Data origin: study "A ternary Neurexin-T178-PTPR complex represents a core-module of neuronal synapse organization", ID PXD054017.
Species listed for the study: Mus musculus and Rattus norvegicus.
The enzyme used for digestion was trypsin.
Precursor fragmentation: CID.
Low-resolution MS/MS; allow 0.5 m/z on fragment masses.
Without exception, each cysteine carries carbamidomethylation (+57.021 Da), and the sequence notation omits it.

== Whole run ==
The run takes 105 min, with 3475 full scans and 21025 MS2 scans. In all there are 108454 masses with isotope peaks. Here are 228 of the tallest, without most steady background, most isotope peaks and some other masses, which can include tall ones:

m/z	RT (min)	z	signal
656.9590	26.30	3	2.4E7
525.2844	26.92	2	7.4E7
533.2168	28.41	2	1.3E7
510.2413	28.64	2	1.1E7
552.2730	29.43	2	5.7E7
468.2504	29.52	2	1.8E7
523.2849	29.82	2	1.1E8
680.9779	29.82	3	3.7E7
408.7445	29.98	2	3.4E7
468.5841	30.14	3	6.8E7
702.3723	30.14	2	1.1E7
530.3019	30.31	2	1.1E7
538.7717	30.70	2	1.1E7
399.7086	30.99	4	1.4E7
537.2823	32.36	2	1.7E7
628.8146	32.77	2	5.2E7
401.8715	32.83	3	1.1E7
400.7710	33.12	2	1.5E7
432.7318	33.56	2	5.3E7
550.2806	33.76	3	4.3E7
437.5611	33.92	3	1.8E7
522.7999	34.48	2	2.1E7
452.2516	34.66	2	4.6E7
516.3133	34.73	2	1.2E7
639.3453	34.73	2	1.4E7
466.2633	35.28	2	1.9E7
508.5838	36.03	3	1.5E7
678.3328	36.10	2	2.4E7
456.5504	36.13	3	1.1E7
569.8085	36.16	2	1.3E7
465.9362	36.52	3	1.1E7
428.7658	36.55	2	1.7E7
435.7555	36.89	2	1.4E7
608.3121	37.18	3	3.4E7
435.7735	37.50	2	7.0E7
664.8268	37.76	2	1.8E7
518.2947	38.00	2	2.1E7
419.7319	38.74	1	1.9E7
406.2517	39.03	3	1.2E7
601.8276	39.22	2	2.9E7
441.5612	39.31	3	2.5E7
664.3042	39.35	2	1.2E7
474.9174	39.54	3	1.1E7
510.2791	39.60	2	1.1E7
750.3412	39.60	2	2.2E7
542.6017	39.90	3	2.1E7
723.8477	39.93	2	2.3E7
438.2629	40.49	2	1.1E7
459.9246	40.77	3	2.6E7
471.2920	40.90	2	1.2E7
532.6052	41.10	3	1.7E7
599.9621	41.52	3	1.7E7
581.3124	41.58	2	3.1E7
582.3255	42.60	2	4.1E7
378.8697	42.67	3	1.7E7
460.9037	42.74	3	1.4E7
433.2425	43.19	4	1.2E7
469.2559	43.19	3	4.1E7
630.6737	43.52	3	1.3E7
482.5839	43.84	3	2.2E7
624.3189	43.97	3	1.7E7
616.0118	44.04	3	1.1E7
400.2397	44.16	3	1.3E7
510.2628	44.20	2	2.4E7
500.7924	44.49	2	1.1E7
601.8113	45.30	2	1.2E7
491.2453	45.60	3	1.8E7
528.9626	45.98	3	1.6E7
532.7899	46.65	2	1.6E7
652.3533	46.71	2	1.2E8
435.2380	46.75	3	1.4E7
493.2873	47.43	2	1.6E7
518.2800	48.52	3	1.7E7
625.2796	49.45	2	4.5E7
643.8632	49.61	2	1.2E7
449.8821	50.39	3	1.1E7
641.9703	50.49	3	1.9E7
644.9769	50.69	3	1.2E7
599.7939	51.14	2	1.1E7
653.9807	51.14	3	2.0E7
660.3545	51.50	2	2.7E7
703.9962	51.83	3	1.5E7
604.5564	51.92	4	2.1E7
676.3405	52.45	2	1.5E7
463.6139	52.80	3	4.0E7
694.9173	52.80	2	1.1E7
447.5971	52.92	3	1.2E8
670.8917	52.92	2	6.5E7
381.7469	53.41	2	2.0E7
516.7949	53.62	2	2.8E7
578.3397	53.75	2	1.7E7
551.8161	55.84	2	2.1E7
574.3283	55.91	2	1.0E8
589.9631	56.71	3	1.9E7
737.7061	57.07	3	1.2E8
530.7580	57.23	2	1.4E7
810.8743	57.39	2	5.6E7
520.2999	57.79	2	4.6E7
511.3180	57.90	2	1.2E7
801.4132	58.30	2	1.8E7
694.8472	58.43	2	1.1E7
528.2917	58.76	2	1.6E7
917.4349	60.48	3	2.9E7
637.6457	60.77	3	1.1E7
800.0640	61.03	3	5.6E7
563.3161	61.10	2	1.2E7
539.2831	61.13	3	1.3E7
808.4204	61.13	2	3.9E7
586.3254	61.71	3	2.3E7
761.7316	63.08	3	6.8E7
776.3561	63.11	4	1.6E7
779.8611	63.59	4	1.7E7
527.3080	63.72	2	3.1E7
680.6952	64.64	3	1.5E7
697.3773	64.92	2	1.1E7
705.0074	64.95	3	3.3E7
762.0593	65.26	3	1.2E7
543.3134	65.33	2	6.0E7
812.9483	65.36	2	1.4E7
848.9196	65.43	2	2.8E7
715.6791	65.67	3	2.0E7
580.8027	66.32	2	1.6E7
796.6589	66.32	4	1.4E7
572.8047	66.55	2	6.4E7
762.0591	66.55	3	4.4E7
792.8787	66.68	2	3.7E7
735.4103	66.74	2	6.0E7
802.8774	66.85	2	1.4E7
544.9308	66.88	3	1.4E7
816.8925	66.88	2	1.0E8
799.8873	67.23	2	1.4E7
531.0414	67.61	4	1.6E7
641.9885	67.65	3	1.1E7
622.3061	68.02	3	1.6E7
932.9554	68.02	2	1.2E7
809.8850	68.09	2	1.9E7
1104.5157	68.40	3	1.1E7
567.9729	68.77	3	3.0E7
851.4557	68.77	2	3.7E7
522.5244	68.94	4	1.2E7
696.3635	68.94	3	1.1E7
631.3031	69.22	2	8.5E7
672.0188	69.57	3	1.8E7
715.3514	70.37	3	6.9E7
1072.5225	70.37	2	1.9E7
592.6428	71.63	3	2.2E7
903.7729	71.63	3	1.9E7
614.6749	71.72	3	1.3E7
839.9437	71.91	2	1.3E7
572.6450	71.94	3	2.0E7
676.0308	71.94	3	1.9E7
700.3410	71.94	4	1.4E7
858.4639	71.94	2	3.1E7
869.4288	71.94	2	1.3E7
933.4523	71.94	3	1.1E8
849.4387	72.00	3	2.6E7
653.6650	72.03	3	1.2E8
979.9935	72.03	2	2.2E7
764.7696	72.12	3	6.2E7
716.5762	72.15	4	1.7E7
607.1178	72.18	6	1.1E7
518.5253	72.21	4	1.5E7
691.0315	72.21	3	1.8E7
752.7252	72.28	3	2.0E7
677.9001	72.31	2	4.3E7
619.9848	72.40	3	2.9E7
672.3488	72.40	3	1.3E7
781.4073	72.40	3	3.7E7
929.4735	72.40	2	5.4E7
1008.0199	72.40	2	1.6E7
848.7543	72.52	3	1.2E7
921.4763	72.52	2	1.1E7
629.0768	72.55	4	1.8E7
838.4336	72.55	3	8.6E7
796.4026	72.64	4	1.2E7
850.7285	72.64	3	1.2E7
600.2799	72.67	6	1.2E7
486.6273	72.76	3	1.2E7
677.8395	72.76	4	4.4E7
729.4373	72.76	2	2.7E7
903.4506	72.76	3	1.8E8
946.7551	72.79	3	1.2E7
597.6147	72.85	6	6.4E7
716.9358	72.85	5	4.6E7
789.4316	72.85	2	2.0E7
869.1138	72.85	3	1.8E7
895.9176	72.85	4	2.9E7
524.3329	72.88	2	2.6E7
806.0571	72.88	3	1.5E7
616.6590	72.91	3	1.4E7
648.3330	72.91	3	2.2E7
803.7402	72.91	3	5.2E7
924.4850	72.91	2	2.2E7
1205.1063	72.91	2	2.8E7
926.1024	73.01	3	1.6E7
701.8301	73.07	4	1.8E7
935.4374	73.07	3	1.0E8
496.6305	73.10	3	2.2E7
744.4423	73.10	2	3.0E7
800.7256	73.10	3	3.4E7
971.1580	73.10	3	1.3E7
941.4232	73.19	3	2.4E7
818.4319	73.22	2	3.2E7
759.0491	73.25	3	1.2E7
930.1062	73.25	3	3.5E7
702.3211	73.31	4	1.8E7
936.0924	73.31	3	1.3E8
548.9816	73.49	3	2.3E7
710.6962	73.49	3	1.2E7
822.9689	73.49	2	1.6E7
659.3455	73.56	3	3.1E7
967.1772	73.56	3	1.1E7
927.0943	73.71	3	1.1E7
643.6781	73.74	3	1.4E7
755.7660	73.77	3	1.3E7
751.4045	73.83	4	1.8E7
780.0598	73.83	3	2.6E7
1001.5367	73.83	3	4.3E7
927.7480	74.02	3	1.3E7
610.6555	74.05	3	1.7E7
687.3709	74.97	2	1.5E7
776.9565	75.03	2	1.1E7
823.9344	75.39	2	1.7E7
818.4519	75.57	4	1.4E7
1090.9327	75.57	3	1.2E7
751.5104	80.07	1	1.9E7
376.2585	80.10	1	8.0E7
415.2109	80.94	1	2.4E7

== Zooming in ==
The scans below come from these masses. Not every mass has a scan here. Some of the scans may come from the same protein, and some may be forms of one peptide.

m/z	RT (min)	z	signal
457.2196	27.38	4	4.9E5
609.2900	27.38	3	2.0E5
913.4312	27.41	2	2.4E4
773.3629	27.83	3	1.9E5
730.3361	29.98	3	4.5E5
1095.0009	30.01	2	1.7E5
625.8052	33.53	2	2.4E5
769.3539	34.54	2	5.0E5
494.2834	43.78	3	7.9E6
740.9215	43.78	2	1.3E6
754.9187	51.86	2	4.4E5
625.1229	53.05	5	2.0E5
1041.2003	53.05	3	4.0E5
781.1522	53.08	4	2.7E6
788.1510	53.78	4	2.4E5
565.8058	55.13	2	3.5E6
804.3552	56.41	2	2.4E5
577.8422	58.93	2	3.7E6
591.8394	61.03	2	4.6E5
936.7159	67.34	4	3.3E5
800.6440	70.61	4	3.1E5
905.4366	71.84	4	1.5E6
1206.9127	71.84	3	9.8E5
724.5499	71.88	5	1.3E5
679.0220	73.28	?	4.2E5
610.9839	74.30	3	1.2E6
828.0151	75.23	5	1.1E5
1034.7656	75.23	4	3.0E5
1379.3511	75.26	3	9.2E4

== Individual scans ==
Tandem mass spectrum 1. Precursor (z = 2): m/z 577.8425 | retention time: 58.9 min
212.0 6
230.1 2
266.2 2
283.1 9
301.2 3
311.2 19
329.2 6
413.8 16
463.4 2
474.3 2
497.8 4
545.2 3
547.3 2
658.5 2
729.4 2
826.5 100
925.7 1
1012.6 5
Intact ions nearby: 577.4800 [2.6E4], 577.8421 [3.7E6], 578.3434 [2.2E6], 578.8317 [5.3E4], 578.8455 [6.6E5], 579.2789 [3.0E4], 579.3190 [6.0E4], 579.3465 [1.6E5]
Proposed peptide: AASVPALADLVK (0.99)
From: SH3 and multiple ankyrin repeat domains protein 2 (Shank2, Q80Z38, Mus musculus)
Annotated peaks:
826.5 y8
311.2 b4-H2O
413.8 y8²⁺
212.0 b3-H2O
329.2 b4
1012.6 y10
497.8 y10-H2O²⁺
301.2 a4
545.2 y5
474.3 y4
729.4 y7
230.1 b3

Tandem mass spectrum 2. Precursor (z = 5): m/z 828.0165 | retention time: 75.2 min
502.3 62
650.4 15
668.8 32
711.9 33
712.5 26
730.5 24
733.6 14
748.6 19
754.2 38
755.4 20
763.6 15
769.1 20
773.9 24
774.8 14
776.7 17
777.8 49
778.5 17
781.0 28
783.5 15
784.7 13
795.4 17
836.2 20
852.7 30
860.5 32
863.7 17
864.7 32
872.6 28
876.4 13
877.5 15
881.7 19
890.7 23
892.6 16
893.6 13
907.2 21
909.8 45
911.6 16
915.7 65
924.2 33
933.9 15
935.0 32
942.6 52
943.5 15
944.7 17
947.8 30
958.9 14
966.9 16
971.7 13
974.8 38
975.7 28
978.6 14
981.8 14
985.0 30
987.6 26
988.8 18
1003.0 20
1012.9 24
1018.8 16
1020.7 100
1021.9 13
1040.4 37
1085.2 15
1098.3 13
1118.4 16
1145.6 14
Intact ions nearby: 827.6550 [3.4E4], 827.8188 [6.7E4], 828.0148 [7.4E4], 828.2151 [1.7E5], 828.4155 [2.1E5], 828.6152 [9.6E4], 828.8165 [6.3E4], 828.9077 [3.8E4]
Proposed peptide: IPPPPLASVDLDEDFLFTEPLPPPLEFANSFDIPDDR (0.90)
From: SH3 and multiple ankyrin repeat domains protein 2 (Shank2, Q80Z38, Mus musculus)
Annotated peaks:
1020.7 y18²⁺
915.7 y16²⁺
502.3 y4
872.6 b9
987.6 b10
730.5 y6
988.8 b10 isotope
877.5 y7
1085.2 y19²⁺

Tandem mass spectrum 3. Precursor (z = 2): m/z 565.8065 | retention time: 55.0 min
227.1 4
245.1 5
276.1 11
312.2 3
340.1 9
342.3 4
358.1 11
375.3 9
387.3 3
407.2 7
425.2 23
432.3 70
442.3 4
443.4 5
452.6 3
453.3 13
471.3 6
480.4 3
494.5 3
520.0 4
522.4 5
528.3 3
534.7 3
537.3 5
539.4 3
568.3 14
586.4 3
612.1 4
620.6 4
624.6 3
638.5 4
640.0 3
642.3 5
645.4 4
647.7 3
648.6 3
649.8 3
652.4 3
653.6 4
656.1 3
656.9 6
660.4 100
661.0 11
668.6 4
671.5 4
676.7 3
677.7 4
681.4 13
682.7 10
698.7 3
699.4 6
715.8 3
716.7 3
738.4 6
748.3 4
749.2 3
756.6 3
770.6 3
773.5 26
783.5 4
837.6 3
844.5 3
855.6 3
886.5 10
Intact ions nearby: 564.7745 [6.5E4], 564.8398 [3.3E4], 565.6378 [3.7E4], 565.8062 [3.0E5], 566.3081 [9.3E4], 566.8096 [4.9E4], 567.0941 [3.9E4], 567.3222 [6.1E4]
Proposed peptide: EDLIDLGVTR (0.99)
From: SH3 and multiple ankyrin repeat domains protein 2 (Shank2, Q80Z38, Mus musculus)
Annotated peaks:
660.4 y6
432.3 y4
773.5 y7
568.3 b5-H2O
453.3 b4-H2O
681.4 b6-H2O
358.1 b3
276.1 y2
886.5 y8
375.3 y3
340.1 b3-H2O
699.4 b6
738.4 b7-H2O
471.3 b4
245.1 b2
227.1 b2-H2O
837.6 b8-H2O
586.4 b5
855.6 b8

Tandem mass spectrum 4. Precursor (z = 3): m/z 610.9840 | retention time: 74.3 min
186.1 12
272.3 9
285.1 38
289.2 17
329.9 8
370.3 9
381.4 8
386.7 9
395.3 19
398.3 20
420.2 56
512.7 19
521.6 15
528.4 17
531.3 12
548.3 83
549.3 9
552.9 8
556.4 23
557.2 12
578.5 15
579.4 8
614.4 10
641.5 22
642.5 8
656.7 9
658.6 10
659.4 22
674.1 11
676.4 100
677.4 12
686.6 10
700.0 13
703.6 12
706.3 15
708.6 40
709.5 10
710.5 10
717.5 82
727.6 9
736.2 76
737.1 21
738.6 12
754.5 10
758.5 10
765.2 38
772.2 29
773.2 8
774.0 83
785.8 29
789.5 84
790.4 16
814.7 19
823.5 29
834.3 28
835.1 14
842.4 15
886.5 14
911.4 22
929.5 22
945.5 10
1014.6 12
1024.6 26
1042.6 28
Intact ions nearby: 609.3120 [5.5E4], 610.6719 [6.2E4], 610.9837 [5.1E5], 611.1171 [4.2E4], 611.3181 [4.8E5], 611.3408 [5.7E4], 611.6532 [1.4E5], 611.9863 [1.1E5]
Proposed peptide: ANVISELN[+0.9840]SILQQMNR (0.99)
From: SH3 and multiple ankyrin repeat domains protein 2 (Shank2, Q80Z38, Mus musculus)
Annotated peaks:
676.4 y5
789.5 y6
774.0 y13²⁺
548.3 y4
717.5 y12²⁺
420.2 y3
285.1 b3
823.5 y14²⁺
772.2 b14²⁺
1042.6 b10
929.5 b9
398.3 b4
395.3 y6²⁺
289.2 y2
790.4 y6 isotope
842.4 b8
578.5 b11²⁺
677.4 y5 isotope
531.3 y4-NH3
186.1 b2
674.1 y11²⁺
614.4 b6
549.3 y4 isotope
370.3 a4
552.9 y9²⁺

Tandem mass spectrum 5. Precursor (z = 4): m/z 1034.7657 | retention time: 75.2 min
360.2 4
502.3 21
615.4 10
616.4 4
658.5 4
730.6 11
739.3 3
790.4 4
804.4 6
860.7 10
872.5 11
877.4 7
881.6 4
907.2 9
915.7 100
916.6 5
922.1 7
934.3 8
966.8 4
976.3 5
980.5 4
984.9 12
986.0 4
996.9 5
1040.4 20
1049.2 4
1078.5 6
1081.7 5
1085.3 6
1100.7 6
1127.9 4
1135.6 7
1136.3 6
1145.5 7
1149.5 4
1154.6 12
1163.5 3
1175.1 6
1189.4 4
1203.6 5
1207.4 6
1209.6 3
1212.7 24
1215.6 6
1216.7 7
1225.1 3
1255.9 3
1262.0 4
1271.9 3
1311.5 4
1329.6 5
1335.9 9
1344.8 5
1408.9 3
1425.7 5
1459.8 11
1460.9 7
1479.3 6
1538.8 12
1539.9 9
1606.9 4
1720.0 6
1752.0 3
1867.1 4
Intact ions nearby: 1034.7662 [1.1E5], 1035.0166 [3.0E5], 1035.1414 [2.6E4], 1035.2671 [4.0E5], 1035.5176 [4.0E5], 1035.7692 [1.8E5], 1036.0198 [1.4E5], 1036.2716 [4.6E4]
The same neutral mass as scan 2, at another charge and at about the same time. The peaks in common include scan 2's b9, y7, y16²⁺ and y19²⁺.
Proposed peptide: IPPPPLASVDLDEDFLFTEPLPPPLEFANSFDIPDDR (0.99)
From: SH3 and multiple ankyrin repeat domains protein 2 (Shank2, Q80Z38, Mus musculus)
Annotated peaks:
915.7 y16²⁺
502.3 y4 or b5
1040.4 b19-H2O²⁺
984.9 b18²⁺
1538.8 y13
872.5 b9
1459.8 b14
730.6 y6 or b14²⁺
860.7 b16²⁺
615.4 y5 or b6
1539.9 y13 isotope
934.3 b17²⁺
877.4 y7
1135.6 y20²⁺
1460.9 b14 isotope
1085.3 y19²⁺
1078.5 y9
1720.0 b16
1100.7 b11
1215.6 b12
1344.8 b13
1425.7 y12
658.5 a7
1049.2 b19²⁺
1149.5 y10
1606.9 b15
1867.1 b17

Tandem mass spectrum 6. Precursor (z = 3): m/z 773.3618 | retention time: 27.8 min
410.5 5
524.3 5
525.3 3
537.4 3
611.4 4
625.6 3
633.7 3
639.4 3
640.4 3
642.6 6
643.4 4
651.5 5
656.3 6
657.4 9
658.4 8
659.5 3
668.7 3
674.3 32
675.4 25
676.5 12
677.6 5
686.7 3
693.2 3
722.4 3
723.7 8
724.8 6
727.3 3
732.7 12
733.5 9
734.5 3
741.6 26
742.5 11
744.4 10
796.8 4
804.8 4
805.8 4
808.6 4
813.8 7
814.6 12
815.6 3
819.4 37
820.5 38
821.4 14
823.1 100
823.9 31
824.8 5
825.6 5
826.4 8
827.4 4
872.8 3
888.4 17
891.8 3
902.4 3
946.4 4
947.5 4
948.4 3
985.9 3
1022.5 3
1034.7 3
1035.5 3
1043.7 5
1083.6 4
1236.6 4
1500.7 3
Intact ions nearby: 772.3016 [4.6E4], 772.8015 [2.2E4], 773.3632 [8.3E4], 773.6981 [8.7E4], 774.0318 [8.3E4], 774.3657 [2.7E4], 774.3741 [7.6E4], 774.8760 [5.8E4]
Proposed peptide: KNDTSQPPTLN[+0.9840]SSQPANSTDSK (0.45) or KNDTSQPPTLNSSQ[+0.9840]PANSTDSK (0.35) or KNDTSQPPTLNSSQPAN[+0.9840]STDSK (0.05)
From: SH3 and multiple ankyrin repeat domains protein 2 (Shank2, Q80Z38, Mus musculus)
Annotated peaks under the best match:
823.1 y16²⁺
819.4 y8
674.3 b6
741.6 b14-H2O²⁺
657.4 b6-NH3
656.3 b6-H2O
651.5 y6
1236.6 y12
722.4 y7
537.4 y5

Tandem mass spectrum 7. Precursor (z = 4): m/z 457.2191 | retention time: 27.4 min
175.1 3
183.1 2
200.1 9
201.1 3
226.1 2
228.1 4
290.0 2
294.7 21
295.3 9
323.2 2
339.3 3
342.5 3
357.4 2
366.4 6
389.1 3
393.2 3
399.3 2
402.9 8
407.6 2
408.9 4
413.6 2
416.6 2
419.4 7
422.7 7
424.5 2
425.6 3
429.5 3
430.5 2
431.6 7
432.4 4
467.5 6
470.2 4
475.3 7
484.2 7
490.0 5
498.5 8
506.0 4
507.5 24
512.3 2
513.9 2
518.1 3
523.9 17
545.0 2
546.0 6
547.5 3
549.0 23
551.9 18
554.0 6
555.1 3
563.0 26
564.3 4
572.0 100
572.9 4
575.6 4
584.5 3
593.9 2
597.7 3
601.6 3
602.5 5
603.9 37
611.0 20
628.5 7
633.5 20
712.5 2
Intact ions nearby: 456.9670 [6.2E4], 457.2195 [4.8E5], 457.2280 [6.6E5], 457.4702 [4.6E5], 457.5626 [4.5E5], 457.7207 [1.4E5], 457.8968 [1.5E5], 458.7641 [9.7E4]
Proposed peptide: QETENKYETDLGKDR (0.99)
From: SH3 and multiple ankyrin repeat domains protein 2 (Shank2, Q80Z38, Mus musculus)
Annotated peaks:
603.9 y10-H2O²⁺
549.0 y9²⁺
294.7 y5²⁺
611.0 b10-H2O²⁺
523.9 y13³⁺
402.9 y7²⁺
475.3 y4
175.1 y1
290.0 y2

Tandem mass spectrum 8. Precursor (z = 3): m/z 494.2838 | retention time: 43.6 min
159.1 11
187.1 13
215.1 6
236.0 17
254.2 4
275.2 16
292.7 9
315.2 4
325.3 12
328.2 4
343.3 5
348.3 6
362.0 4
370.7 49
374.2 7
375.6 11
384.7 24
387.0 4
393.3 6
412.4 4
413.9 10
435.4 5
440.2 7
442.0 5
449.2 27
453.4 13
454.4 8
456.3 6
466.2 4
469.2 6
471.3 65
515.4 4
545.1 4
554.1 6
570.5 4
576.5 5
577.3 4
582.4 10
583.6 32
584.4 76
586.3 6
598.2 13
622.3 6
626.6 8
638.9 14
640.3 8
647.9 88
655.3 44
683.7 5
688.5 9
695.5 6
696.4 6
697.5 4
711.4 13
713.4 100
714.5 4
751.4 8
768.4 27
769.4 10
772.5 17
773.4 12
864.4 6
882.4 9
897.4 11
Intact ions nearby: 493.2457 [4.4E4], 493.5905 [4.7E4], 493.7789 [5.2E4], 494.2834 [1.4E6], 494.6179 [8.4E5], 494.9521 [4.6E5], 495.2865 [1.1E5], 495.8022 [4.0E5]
Proposed peptide: SVKPGEGLELPVGAK (0.99)
From: SH3 and multiple ankyrin repeat domains protein 2 (Shank2, Q80Z38, Mus musculus)
Annotated peaks:
713.4 y7
647.9 y13²⁺
584.4 y6
471.3 y5
655.3 b7
583.6 y12²⁺
449.2 b9²⁺
768.4 b8
384.7 b8²⁺
275.2 y3
638.9 y13-H2O²⁺
187.1 b2
598.2 b6
159.1 a2
897.4 b9
413.9 y8²⁺
769.4 b8 isotope
688.5 y14-H2O²⁺
292.7 y6²⁺
751.4 b8-NH3
374.2 y4
328.2 b7²⁺
315.2 b3
714.5 y7 isotope

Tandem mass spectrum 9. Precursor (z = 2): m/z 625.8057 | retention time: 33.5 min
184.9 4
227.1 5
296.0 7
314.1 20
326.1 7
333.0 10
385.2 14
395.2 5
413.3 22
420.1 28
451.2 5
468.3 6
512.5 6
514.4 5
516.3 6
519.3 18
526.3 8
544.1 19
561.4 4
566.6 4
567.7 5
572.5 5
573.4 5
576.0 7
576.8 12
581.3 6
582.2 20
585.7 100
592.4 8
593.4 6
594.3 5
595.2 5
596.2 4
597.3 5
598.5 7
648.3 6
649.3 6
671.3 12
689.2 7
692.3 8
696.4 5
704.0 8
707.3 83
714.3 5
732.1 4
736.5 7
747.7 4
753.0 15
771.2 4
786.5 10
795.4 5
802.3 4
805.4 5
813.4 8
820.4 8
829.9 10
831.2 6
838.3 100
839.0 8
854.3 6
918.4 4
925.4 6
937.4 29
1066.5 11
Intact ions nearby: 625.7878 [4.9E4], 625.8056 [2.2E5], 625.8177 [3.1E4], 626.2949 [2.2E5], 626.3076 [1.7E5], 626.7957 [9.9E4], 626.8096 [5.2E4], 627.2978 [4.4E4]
Proposed peptide: SPEVMSTVSGTR (0.99)
From: SH3 and multiple ankyrin repeat domains protein 2 (Shank2, Q80Z38, Mus musculus)
Annotated peaks:
838.3 y8
707.3 y7
937.4 y9
420.1 y4
413.3 b4
314.1 b3
582.2 y11²⁺
544.1 b5
519.3 y5
385.2 a4
1066.5 y10
333.0 y3
526.3 b5-H2O
820.4 y8-H2O
296.0 b3-H2O
516.3 a5
714.3 b7-H2O
395.2 b4-H2O
918.4 b9

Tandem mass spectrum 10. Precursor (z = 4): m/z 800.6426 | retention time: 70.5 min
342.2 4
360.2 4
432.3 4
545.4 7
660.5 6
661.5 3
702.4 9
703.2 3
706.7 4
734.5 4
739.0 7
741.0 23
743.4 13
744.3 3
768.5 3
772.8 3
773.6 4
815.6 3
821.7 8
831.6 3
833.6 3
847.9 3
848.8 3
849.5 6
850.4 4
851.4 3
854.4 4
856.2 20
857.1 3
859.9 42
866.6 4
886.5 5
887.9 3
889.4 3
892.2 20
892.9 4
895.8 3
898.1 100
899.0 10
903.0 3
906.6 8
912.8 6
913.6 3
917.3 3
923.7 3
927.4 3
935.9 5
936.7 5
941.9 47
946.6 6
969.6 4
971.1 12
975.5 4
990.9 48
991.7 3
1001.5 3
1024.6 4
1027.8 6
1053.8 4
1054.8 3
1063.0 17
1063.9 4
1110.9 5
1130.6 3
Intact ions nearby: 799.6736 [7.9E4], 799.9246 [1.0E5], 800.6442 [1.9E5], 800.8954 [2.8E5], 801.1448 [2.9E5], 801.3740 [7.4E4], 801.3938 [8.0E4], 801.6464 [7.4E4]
Against scan 3, this peptide measures about 2068.94 Da heavier. Recurring here: scan 3's y4, y6, y7 and y8.
Proposed peptide: ETFMDNEIDGSHLPNLQKEDLIDLGVTR (0.99)
From: SH3 and multiple ankyrin repeat domains protein 2 (Shank2, Q80Z38, Mus musculus)
Annotated peaks:
898.1 y24³⁺
990.9 y26³⁺
941.9 y25³⁺
859.9 y23³⁺
741.0 y20³⁺
892.2 y24-H2O³⁺ or y24-NH3³⁺
856.2 y15²⁺
702.4 y19³⁺
545.4 y5
660.5 y6
886.5 y8
432.3 y4
360.2 b3-H2O
773.6 y7
661.5 y6 isotope
1130.6 y10
1001.5 y9

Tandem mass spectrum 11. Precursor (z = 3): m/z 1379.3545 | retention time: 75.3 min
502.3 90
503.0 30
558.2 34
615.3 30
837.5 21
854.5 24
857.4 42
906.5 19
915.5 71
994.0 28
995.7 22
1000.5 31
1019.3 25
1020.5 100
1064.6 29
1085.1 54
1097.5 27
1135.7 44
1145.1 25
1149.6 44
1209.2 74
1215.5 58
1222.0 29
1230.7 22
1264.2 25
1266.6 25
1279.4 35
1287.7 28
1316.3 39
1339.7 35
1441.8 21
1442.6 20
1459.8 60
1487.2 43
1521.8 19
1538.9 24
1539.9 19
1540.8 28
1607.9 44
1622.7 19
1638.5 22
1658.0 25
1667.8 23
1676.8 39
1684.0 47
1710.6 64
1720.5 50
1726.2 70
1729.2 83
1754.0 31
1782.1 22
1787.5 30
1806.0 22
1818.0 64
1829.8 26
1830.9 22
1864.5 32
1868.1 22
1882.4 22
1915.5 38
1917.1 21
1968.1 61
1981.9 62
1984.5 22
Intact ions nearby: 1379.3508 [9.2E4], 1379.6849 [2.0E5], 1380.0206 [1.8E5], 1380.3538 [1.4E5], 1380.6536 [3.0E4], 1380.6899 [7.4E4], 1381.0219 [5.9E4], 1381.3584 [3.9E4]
The same neutral mass as scan 2, in a different charge state and at about the same time. Recurring here: that scan's y16²⁺, y18²⁺ and y19²⁺.
Proposed peptide: IPPPPLASVDLDEDFLFTEPLPPPLEFANSFDIPDDR (0.90)
From: SH3 and multiple ankyrin repeat domains protein 2 (Shank2, Q80Z38, Mus musculus)
Annotated peaks:
1020.5 y18²⁺
502.3 y4 or b5
1209.2 y21²⁺
915.5 y16²⁺
1726.2 y30²⁺
1818.0 y32²⁺ or b33²⁺
1981.9 b36²⁺
1968.1 b18
1459.8 b14
1215.5 b12
1085.1 y19²⁺
1135.7 y20²⁺
1149.6 y10
615.3 y5
1097.5 b20²⁺
1829.8 y16
1145.1 b21-H2O²⁺
1538.9 y13
854.5 b9-H2O
1830.9 y16 isotope
1441.8 b14-H2O
1442.6 b14-H2O isotope
1521.8 y13-NH3
1539.9 y13 isotope

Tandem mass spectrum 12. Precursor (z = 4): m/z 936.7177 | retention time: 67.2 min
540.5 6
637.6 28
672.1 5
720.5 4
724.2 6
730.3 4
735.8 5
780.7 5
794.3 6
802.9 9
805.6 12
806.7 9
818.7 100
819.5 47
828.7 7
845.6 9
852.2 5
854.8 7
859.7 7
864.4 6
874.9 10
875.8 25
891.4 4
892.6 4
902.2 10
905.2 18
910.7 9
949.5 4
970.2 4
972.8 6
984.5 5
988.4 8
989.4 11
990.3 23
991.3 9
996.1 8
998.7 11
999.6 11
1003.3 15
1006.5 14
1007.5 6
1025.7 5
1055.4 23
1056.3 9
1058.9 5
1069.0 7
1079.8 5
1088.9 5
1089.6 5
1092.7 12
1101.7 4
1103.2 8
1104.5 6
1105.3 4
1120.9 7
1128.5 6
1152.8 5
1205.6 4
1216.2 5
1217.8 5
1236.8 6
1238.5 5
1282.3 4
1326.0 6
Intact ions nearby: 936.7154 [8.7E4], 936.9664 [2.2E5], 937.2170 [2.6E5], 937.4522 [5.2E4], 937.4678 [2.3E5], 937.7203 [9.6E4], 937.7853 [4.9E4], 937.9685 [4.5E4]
Proposed peptide: SNALYQDTLPEEDTDGFVIPPPAPPPPPGSAQAGVAK (0.60)
From: SH3 and multiple ankyrin repeat domains protein 2 (Shank2, Q80Z38, Mus musculus), if the peptide is right
Annotated peaks:
818.7 y18²⁺
637.6 y14²⁺
1055.4 b19²⁺
1006.5 b9
874.9 y19²⁺
988.4 b9-H2O
1007.5 b9 isotope
1079.8 y12

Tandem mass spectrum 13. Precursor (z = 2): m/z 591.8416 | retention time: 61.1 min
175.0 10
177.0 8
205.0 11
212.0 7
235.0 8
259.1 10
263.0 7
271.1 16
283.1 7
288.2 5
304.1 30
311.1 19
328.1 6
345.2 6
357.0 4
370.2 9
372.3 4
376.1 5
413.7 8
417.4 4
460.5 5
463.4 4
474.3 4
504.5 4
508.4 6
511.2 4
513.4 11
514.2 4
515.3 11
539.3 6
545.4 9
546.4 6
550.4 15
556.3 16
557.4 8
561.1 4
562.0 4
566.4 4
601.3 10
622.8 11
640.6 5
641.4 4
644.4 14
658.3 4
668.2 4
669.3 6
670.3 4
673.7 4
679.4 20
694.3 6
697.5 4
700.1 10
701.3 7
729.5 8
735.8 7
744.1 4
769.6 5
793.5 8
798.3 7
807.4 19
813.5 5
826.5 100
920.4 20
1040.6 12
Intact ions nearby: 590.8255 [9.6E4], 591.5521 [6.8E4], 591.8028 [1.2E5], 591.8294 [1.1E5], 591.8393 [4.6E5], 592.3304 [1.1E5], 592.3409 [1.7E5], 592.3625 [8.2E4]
Against scan 1, this peptide measures about 28.00 Da heavier. Recurring here: scan 1's y4, y5, y7, y8 and y8²⁺. Moved by the same mass: that scan's y10 to 1040.6.
Proposed peptide: AAS[+27.9949]VPALADLVK (0.85)
From: SH3 and multiple ankyrin repeat domains protein 2 (Shank2, Q80Z38, Mus musculus)
Annotated peaks:
826.5 y8
556.3 y11²⁺
1040.6 y10
545.4 y5
413.7 y8²⁺
729.5 y7
658.3 y6
463.4 y9²⁺
474.3 y4

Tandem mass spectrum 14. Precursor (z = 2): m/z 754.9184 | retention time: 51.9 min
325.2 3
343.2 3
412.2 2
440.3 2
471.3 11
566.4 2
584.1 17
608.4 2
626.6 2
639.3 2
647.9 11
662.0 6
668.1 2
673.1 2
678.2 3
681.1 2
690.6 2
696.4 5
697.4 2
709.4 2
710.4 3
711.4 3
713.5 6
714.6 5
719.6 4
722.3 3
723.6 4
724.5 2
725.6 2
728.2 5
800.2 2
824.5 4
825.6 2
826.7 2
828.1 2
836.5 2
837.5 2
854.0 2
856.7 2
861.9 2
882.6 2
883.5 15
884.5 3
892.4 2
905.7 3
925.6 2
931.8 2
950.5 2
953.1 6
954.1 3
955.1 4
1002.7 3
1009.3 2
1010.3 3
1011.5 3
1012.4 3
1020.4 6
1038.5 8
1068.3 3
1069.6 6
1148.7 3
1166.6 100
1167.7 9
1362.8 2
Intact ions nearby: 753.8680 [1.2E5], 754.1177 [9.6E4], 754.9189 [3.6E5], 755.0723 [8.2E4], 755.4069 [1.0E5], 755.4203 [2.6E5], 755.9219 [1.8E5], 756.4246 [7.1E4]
Proposed peptide: S[+27.9949]VKPGEGLELPVGAK (0.45) or [+27.9949]-SVKPGEGLELPVGAK (0.35) or SVK[+27.9949]PGEGLELPVGAK (0.10)
From: SH3 and multiple ankyrin repeat domains protein 2 (Shank2, Q80Z38, Mus musculus)
Annotated peaks under the best match:
1166.6 y12
584.1 y12²⁺
883.5 y9
471.3 y5
647.9 y13²⁺
1167.7 y12 isotope
1038.5 b10
713.5 y7
1069.6 y11
696.4 y7-NH3
343.2 b3
884.5 y9 isotope
325.2 b3-H2O
1148.7 y12-H2O
925.6 b9
608.4 b6-H2O
440.3 b4
412.2 a4
697.4 y7-NH3 isotope
1362.8 b14

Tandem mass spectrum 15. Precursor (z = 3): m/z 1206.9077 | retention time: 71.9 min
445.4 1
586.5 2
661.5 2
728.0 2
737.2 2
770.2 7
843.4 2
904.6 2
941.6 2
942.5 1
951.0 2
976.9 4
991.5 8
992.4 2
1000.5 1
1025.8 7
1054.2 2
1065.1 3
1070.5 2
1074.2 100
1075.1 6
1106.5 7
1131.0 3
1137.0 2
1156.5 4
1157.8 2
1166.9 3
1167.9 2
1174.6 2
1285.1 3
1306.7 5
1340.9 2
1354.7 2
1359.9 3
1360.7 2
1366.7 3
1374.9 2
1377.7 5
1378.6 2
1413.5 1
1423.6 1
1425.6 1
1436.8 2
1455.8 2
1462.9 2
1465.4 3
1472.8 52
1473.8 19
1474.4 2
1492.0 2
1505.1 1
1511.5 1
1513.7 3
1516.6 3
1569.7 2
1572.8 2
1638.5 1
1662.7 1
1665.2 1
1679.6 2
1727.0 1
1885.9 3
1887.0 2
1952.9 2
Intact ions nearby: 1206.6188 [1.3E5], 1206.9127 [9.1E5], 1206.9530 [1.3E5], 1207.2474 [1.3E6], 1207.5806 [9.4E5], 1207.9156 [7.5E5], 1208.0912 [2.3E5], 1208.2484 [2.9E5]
Proposed peptide: KPAGISNCLPSSFLPPPESFDAVTDSGIEEVDSR (0.90)
From: SH3 and multiple ankyrin repeat domains protein 2 (Shank2, Q80Z38, Mus musculus)
Annotated peaks:
1074.2 y20²⁺
1472.8 b14
1473.8 b14 isotope
991.5 y9
1106.5 y10
1025.8 y19²⁺
1377.7 y13
1306.7 y12
976.9 y18²⁺
1065.1 y20-H2O²⁺
1455.8 b14-NH3
1378.6 y13 isotope
992.4 y9 isotope
1952.9 y18
941.6 b9
942.5 b9 isotope

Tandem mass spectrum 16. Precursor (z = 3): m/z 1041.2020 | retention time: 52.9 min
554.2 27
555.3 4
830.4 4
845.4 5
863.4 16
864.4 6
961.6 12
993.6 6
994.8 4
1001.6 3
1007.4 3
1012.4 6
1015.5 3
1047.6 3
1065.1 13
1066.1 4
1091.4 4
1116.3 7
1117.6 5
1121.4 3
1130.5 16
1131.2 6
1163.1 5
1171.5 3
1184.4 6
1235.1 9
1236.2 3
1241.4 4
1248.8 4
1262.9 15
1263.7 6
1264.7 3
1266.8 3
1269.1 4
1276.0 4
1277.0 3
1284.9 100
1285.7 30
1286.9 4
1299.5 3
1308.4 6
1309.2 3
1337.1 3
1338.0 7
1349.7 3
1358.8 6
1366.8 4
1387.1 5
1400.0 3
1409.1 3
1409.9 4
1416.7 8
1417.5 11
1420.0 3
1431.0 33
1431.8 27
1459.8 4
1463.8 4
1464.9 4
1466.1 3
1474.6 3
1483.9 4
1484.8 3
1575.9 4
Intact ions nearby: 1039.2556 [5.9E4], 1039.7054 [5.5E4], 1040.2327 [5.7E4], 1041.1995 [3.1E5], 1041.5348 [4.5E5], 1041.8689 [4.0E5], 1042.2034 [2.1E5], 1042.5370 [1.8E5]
Proposed peptide: STTVTFTVRPGTSQPITLQSRPPDYESR (0.90)
From: SH3 and multiple ankyrin repeat domains protein 2 (Shank2, Q80Z38, Mus musculus)
Annotated peaks:
1284.9 b24²⁺
1431.0 b26²⁺
554.2 y4
863.4 y7
1130.5 b21²⁺
1065.1 y19²⁺
1416.7 y25²⁺
993.6 b9
864.4 y7 isotope
845.4 y7-H2O
555.3 y4 isotope
994.8 b9 isotope
1463.8 b14
1464.9 b14 isotope
1248.8 b12

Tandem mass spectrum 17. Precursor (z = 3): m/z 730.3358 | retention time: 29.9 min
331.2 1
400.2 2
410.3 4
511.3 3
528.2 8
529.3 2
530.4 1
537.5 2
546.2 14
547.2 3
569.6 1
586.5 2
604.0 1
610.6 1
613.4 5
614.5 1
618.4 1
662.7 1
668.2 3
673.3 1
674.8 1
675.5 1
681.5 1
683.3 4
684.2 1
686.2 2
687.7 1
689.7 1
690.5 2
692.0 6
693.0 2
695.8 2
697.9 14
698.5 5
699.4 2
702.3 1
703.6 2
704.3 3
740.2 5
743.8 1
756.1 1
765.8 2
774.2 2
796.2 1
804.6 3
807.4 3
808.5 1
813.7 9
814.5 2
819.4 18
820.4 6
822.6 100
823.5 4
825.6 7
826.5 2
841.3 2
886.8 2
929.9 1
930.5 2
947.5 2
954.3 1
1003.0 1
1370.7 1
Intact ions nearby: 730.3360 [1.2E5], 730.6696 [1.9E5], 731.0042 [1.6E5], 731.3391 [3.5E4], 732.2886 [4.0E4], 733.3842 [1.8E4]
Proposed peptide: NDTSQPPTLNSSQPANSTDSK (0.99)
From: SH3 and multiple ankyrin repeat domains protein 2 (Shank2, Q80Z38, Mus musculus)
Annotated peaks:
822.6 y16²⁺
819.4 y8
546.2 b5
813.7 y16-H2O²⁺ or y16-NH3²⁺
528.2 b5-H2O
820.4 y8 isotope
740.2 b7
410.3 y8²⁺
704.3 y7-H2O
547.2 b5 isotope
841.3 b8
537.5 y5
774.2 y15²⁺
529.3 b5-H2O isotope

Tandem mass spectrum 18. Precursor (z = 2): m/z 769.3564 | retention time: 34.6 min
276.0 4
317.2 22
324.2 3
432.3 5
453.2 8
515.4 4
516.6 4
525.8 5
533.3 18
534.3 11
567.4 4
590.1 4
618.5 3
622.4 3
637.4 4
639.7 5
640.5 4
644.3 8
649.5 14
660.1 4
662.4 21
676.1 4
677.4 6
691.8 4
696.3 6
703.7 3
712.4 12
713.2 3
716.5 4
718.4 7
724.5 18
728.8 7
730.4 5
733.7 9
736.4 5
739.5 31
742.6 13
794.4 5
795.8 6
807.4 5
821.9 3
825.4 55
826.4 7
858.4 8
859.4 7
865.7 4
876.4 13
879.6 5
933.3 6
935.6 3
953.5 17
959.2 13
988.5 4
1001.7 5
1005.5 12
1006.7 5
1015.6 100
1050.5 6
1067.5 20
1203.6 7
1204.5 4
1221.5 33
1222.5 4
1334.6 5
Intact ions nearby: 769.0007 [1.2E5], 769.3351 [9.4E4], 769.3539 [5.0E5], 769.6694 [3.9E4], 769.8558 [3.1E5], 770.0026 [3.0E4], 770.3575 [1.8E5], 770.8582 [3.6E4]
Proposed peptide: [-17.0265]-QETENKYETDLGK (0.99)
From: SH3 and multiple ankyrin repeat domains protein 2 (Shank2, Q80Z38, Mus musculus)
Annotated peaks:
825.4 y7
1221.5 b10
317.2 y3
662.4 y6
1067.5 y9
533.3 y5
953.5 y8
649.5 y11²⁺
876.4 b7
1005.5 b8
644.3 y6-H2O
858.4 b7-H2O
453.2 b4-H2O
826.4 y7 isotope
1203.6 b10-H2O
1050.5 y9-NH3
696.3 b6-NH3
432.3 y4
1334.6 b11
807.4 y7-H2O
1222.5 b10 isotope
988.5 b8-NH3
324.2 b3-H2O

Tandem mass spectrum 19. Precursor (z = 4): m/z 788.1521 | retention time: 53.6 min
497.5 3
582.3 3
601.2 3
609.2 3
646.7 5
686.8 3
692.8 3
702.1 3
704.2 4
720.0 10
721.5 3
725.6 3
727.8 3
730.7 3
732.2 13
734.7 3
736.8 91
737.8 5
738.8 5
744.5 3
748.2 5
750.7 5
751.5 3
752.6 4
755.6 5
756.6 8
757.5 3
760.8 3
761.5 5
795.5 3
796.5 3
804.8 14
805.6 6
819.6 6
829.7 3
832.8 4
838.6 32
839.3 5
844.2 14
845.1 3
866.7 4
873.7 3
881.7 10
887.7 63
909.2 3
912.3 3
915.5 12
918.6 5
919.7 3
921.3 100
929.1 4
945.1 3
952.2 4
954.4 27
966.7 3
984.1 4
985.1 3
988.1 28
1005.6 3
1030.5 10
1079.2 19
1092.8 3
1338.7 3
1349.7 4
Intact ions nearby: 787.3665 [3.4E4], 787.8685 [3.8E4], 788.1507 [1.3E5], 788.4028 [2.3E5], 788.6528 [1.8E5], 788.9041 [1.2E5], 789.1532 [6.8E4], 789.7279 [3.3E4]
Proposed peptide: STTVTFTVRPGTSQPITLQSRPPDYES[+27.9949]R (0.25) or STTVTFTVRPGTSQPITLQS[+27.9949]RPPDYESR (0.10)
From: SH3 and multiple ankyrin repeat domains protein 2 (Shank2, Q80Z38, Mus musculus), if the peptide is right
Annotated peaks under the best match:
921.3 y24³⁺
887.7 y23³⁺ or b17²⁺
838.6 y22³⁺
988.1 y26³⁺
954.4 y25³⁺ or b26³⁺
1079.2 y19²⁺
844.2 y14²⁺
804.8 y21³⁺
732.2 b14²⁺
915.5 y24-H2O³⁺ or y24-NH3³⁺
1030.5 y18²⁺ or y8-NH3
720.0 y19³⁺
582.3 y4

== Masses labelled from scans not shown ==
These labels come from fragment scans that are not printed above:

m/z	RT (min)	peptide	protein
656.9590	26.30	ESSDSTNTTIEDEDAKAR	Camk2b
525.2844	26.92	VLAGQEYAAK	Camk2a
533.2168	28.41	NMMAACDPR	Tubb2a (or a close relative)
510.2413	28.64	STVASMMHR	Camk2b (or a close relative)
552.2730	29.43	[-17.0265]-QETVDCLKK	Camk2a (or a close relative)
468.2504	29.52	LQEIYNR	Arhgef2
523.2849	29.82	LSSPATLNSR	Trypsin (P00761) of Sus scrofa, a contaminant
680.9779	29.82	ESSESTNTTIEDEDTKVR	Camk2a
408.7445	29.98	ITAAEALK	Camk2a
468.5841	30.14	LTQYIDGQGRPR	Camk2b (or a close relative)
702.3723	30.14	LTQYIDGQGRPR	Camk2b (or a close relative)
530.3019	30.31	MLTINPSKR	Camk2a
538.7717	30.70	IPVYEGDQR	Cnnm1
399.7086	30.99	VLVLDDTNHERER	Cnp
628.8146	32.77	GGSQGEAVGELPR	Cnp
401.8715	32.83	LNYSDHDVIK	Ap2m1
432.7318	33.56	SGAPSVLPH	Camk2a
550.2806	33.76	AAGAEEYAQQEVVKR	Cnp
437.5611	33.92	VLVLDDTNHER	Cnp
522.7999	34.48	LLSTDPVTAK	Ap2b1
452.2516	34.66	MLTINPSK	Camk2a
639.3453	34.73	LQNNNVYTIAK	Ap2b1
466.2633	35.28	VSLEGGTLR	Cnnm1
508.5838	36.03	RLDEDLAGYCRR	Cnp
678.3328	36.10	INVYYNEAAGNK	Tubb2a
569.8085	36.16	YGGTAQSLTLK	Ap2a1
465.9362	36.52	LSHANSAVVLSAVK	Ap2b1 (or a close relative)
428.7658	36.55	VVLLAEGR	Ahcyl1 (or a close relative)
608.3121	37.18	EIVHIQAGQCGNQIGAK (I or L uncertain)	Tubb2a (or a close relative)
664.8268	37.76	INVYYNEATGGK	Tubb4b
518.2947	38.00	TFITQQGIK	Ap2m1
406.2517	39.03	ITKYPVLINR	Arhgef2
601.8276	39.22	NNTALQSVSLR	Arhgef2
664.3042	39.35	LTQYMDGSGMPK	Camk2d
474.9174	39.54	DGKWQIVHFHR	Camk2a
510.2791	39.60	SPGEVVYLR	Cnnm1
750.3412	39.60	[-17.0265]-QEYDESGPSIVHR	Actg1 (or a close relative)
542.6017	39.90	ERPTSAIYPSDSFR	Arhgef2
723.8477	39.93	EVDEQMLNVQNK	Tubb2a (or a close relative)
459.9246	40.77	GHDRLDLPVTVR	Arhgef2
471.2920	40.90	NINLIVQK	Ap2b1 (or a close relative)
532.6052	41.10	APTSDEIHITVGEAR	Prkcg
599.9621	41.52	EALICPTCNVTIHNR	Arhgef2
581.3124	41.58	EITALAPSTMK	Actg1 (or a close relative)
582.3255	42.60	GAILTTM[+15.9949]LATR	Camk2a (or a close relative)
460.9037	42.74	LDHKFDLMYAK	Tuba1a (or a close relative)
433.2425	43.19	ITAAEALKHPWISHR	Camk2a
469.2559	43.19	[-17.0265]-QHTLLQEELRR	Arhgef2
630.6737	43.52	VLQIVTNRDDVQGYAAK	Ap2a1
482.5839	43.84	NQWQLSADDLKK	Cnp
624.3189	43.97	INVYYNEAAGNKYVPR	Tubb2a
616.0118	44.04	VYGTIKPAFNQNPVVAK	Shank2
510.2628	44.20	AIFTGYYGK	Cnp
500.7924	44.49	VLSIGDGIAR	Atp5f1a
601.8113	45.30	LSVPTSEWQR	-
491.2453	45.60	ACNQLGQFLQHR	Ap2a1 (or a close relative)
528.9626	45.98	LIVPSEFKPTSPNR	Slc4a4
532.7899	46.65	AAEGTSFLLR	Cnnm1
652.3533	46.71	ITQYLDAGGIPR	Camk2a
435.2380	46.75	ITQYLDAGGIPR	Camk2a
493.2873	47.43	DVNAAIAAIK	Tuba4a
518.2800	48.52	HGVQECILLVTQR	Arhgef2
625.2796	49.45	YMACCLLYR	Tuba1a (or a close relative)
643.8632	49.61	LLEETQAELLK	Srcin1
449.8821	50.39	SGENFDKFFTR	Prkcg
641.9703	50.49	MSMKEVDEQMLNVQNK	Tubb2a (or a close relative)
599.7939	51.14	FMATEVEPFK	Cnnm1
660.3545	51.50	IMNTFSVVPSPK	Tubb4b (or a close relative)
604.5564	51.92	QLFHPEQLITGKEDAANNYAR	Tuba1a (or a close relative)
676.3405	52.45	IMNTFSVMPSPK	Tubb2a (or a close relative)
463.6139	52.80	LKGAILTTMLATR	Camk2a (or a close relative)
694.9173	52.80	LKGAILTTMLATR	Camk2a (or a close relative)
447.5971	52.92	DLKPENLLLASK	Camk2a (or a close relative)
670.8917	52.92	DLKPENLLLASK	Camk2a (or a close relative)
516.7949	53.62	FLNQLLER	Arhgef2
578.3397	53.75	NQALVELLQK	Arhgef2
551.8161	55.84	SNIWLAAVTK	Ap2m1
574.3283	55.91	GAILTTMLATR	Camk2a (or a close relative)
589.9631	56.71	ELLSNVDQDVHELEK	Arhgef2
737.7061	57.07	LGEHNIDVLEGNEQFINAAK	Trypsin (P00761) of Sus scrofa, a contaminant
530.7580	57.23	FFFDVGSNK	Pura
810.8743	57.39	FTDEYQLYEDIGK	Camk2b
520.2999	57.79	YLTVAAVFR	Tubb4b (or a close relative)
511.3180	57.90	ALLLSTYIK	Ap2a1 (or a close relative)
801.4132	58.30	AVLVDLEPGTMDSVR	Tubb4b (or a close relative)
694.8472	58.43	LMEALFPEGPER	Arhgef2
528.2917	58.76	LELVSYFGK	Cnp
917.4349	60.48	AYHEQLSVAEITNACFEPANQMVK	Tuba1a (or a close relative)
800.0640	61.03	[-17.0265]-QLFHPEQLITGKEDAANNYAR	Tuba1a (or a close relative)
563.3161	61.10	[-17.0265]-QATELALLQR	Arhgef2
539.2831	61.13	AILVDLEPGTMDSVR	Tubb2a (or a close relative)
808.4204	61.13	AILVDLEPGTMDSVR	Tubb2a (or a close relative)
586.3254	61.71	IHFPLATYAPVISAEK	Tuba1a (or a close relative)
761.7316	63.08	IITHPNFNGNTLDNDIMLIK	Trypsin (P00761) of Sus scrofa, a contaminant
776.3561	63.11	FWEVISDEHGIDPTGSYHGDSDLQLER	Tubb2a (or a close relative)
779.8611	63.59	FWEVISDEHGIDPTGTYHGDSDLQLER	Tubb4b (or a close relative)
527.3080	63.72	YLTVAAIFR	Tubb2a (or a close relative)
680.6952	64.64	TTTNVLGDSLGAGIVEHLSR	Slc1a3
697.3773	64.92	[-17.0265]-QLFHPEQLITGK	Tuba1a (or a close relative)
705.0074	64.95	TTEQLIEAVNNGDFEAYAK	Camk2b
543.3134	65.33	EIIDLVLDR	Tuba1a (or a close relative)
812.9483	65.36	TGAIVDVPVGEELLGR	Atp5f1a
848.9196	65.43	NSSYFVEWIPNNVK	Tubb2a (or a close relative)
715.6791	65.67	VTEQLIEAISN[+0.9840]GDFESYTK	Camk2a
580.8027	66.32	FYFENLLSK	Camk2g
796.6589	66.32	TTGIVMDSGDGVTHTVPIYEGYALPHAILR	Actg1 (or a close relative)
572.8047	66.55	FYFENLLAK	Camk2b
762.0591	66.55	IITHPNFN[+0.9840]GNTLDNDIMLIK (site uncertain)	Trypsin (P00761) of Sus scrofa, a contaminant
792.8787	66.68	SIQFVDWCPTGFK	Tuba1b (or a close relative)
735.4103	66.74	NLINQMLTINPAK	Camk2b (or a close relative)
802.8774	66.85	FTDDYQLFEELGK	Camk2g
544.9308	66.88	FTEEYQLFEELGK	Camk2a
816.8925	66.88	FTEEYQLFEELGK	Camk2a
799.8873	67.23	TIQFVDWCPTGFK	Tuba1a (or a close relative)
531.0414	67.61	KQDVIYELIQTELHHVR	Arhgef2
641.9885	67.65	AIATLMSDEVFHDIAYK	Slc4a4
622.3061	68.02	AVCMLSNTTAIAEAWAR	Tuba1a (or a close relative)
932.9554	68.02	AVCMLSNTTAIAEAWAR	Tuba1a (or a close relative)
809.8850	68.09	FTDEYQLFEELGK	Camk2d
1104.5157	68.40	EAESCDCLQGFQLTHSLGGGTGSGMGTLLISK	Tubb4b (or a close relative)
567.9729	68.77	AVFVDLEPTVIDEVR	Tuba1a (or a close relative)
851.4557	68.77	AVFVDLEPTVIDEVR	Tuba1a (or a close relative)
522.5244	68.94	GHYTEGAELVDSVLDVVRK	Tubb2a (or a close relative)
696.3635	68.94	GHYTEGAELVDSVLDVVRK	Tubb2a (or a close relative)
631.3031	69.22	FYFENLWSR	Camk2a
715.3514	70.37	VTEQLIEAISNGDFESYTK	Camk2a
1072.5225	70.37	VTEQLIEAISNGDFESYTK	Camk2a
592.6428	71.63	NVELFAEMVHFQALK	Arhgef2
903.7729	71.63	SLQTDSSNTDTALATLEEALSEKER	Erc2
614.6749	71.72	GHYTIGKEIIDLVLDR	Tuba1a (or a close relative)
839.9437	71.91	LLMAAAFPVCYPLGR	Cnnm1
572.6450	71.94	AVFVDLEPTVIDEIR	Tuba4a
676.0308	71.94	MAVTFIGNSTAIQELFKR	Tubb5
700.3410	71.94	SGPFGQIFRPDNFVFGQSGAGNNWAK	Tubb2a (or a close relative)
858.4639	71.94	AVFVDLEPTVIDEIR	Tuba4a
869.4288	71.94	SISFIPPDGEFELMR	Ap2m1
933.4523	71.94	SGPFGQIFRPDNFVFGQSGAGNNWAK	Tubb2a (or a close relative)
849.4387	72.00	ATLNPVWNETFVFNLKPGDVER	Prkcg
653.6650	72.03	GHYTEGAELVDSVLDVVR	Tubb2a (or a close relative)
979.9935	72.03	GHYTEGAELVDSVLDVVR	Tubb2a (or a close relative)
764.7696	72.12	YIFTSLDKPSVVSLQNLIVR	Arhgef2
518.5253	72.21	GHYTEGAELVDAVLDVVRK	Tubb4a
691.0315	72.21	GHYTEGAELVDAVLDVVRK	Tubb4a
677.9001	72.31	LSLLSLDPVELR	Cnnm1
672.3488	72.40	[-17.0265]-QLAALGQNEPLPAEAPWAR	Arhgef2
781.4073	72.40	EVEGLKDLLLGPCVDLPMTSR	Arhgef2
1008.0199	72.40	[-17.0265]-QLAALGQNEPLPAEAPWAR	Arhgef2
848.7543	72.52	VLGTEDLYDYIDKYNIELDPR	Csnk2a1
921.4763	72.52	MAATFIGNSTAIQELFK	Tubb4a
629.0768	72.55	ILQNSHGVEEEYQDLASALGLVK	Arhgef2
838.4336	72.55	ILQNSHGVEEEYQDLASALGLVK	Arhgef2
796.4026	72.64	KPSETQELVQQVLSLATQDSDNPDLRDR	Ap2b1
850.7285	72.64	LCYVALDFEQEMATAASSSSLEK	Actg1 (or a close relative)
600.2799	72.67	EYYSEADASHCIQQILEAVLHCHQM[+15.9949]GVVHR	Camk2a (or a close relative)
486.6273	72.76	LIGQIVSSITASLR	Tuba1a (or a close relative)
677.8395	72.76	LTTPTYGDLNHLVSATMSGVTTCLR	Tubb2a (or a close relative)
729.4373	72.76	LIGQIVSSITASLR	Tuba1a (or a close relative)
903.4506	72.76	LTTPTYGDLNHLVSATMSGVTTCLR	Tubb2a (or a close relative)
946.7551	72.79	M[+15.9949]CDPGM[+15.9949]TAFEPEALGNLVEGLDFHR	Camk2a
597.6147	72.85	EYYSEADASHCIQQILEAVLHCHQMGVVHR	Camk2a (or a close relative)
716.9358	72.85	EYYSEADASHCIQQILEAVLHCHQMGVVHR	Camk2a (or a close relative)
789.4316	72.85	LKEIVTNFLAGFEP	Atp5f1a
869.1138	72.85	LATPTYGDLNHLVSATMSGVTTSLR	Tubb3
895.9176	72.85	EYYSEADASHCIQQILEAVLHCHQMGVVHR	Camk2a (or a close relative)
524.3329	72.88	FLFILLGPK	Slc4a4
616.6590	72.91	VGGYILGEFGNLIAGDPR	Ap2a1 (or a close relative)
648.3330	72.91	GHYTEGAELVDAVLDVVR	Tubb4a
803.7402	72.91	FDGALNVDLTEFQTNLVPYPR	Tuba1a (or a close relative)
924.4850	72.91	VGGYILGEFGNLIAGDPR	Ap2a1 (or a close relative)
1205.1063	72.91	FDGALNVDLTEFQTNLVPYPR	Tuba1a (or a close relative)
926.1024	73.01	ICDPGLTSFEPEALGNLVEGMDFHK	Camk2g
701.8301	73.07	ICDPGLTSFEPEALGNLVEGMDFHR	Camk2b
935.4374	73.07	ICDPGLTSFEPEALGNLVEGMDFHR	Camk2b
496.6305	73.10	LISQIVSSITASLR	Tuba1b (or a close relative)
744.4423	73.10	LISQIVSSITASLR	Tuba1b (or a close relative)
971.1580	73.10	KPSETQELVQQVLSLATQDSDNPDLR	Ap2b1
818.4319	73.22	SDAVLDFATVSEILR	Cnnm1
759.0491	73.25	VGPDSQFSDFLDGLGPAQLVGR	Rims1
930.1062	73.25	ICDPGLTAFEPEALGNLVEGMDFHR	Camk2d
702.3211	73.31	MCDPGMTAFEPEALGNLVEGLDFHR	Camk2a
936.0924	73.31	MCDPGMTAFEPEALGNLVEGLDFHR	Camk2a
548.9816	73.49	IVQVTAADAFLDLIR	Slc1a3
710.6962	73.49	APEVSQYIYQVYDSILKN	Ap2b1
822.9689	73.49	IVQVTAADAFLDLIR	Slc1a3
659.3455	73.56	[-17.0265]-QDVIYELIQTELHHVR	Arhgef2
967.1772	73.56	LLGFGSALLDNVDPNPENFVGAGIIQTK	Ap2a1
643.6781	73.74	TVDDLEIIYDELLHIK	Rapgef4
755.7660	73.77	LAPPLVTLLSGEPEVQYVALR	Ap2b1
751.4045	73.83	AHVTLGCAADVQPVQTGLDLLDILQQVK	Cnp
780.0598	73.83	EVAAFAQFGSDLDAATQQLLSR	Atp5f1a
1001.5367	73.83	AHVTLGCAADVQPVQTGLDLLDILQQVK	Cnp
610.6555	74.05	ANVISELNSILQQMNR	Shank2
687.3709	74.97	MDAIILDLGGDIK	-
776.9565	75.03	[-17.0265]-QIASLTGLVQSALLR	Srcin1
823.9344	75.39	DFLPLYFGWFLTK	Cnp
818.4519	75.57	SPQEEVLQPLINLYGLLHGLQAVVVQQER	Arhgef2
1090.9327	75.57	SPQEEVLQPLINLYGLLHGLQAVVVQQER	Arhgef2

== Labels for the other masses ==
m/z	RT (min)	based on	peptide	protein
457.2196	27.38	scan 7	QETENKYETDLGKDR	Shank2
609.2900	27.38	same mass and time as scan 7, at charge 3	QETENKYETDLGKDR	Shank2
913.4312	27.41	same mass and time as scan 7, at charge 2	QETENKYETDLGKDR	Shank2
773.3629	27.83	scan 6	KNDTSQPPTLN[+0.9840]SSQPANSTDSK (site uncertain)	Shank2
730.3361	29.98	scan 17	NDTSQPPTLNSSQPANSTDSK	Shank2
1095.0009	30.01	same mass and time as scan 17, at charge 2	NDTSQPPTLNSSQPANSTDSK	Shank2
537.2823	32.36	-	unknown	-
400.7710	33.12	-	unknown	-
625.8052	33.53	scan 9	SPEVMSTVSGTR	Shank2
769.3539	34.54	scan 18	[-17.0265]-QETENKYETDLGK	Shank2
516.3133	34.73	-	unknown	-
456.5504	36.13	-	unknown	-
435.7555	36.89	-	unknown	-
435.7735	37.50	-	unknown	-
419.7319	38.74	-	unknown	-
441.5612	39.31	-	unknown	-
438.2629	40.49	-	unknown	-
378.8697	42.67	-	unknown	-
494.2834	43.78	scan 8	SVKPGEGLELPVGAK	Shank2
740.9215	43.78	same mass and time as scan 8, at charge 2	SVKPGEGLELPVGAK	Shank2
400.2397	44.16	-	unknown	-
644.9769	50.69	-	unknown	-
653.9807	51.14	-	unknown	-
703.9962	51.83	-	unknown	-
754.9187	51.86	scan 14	S[+27.9949]VKPGEGLELPVGAK (site uncertain)	Shank2
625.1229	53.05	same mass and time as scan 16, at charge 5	STTVTFTVRPGTSQPITLQSRPPDYESR	Shank2
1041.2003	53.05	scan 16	STTVTFTVRPGTSQPITLQSRPPDYESR	Shank2
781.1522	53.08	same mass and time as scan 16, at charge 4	STTVTFTVRPGTSQPITLQSRPPDYESR	Shank2
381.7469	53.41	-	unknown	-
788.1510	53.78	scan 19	STTVTFTVRPGTSQPITLQSRPPDYES[+27.9949]R (only a guess)	Shank2, if the peptide is right
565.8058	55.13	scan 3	EDLIDLGVTR	Shank2
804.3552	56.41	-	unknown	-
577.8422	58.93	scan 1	AASVPALADLVK	Shank2
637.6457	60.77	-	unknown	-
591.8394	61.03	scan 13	AAS[+27.9949]VPALADLVK	Shank2
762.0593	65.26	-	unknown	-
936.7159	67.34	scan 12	SNALYQDTLPEEDTDGFVIPPPAPPPPPGSAQAGVAK (uncertain)	Shank2, if the peptide is right
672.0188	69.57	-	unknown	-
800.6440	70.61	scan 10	ETFMDNEIDGSHLPNLQKEDLIDLGVTR	Shank2
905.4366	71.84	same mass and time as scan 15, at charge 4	KPAGISNCLPSSFLPPPESFDAVTDSGIEEVDSR	Shank2
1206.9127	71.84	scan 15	KPAGISNCLPSSFLPPPESFDAVTDSGIEEVDSR	Shank2
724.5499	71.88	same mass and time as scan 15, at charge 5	KPAGISNCLPSSFLPPPESFDAVTDSGIEEVDSR	Shank2
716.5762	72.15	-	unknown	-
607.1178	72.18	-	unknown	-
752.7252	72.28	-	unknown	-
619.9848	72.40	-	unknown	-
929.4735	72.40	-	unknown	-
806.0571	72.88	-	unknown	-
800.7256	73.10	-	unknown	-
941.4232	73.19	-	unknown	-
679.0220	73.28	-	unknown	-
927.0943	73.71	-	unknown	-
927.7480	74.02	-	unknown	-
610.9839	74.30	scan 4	ANVISELN[+0.9840]SILQQMNR	Shank2
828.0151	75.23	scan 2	IPPPPLASVDLDEDFLFTEPLPPPLEFANSFDIPDDR	Shank2
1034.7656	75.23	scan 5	IPPPPLASVDLDEDFLFTEPLPPPLEFANSFDIPDDR	Shank2
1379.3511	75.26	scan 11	IPPPPLASVDLDEDFLFTEPLPPPLEFANSFDIPDDR	Shank2
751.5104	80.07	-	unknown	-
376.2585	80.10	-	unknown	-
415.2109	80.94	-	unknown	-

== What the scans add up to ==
- Scans 1, 2, 3, 4, 5, 6, 7, 8, 9, 10, 11, 13, 14, 15, 16, 17 and 18: 13 peptides of SH3 and multiple ankyrin repeat domains protein 2 (Shank2, Q80Z38, Mus musculus). These scans cover residues 901-915, 1016-1064, 1067-1122, 1246-1261, 1264-1278, 1286-1325 and 1432-1459 of its 1476 residues. Scans 12 and 19 may belong here too.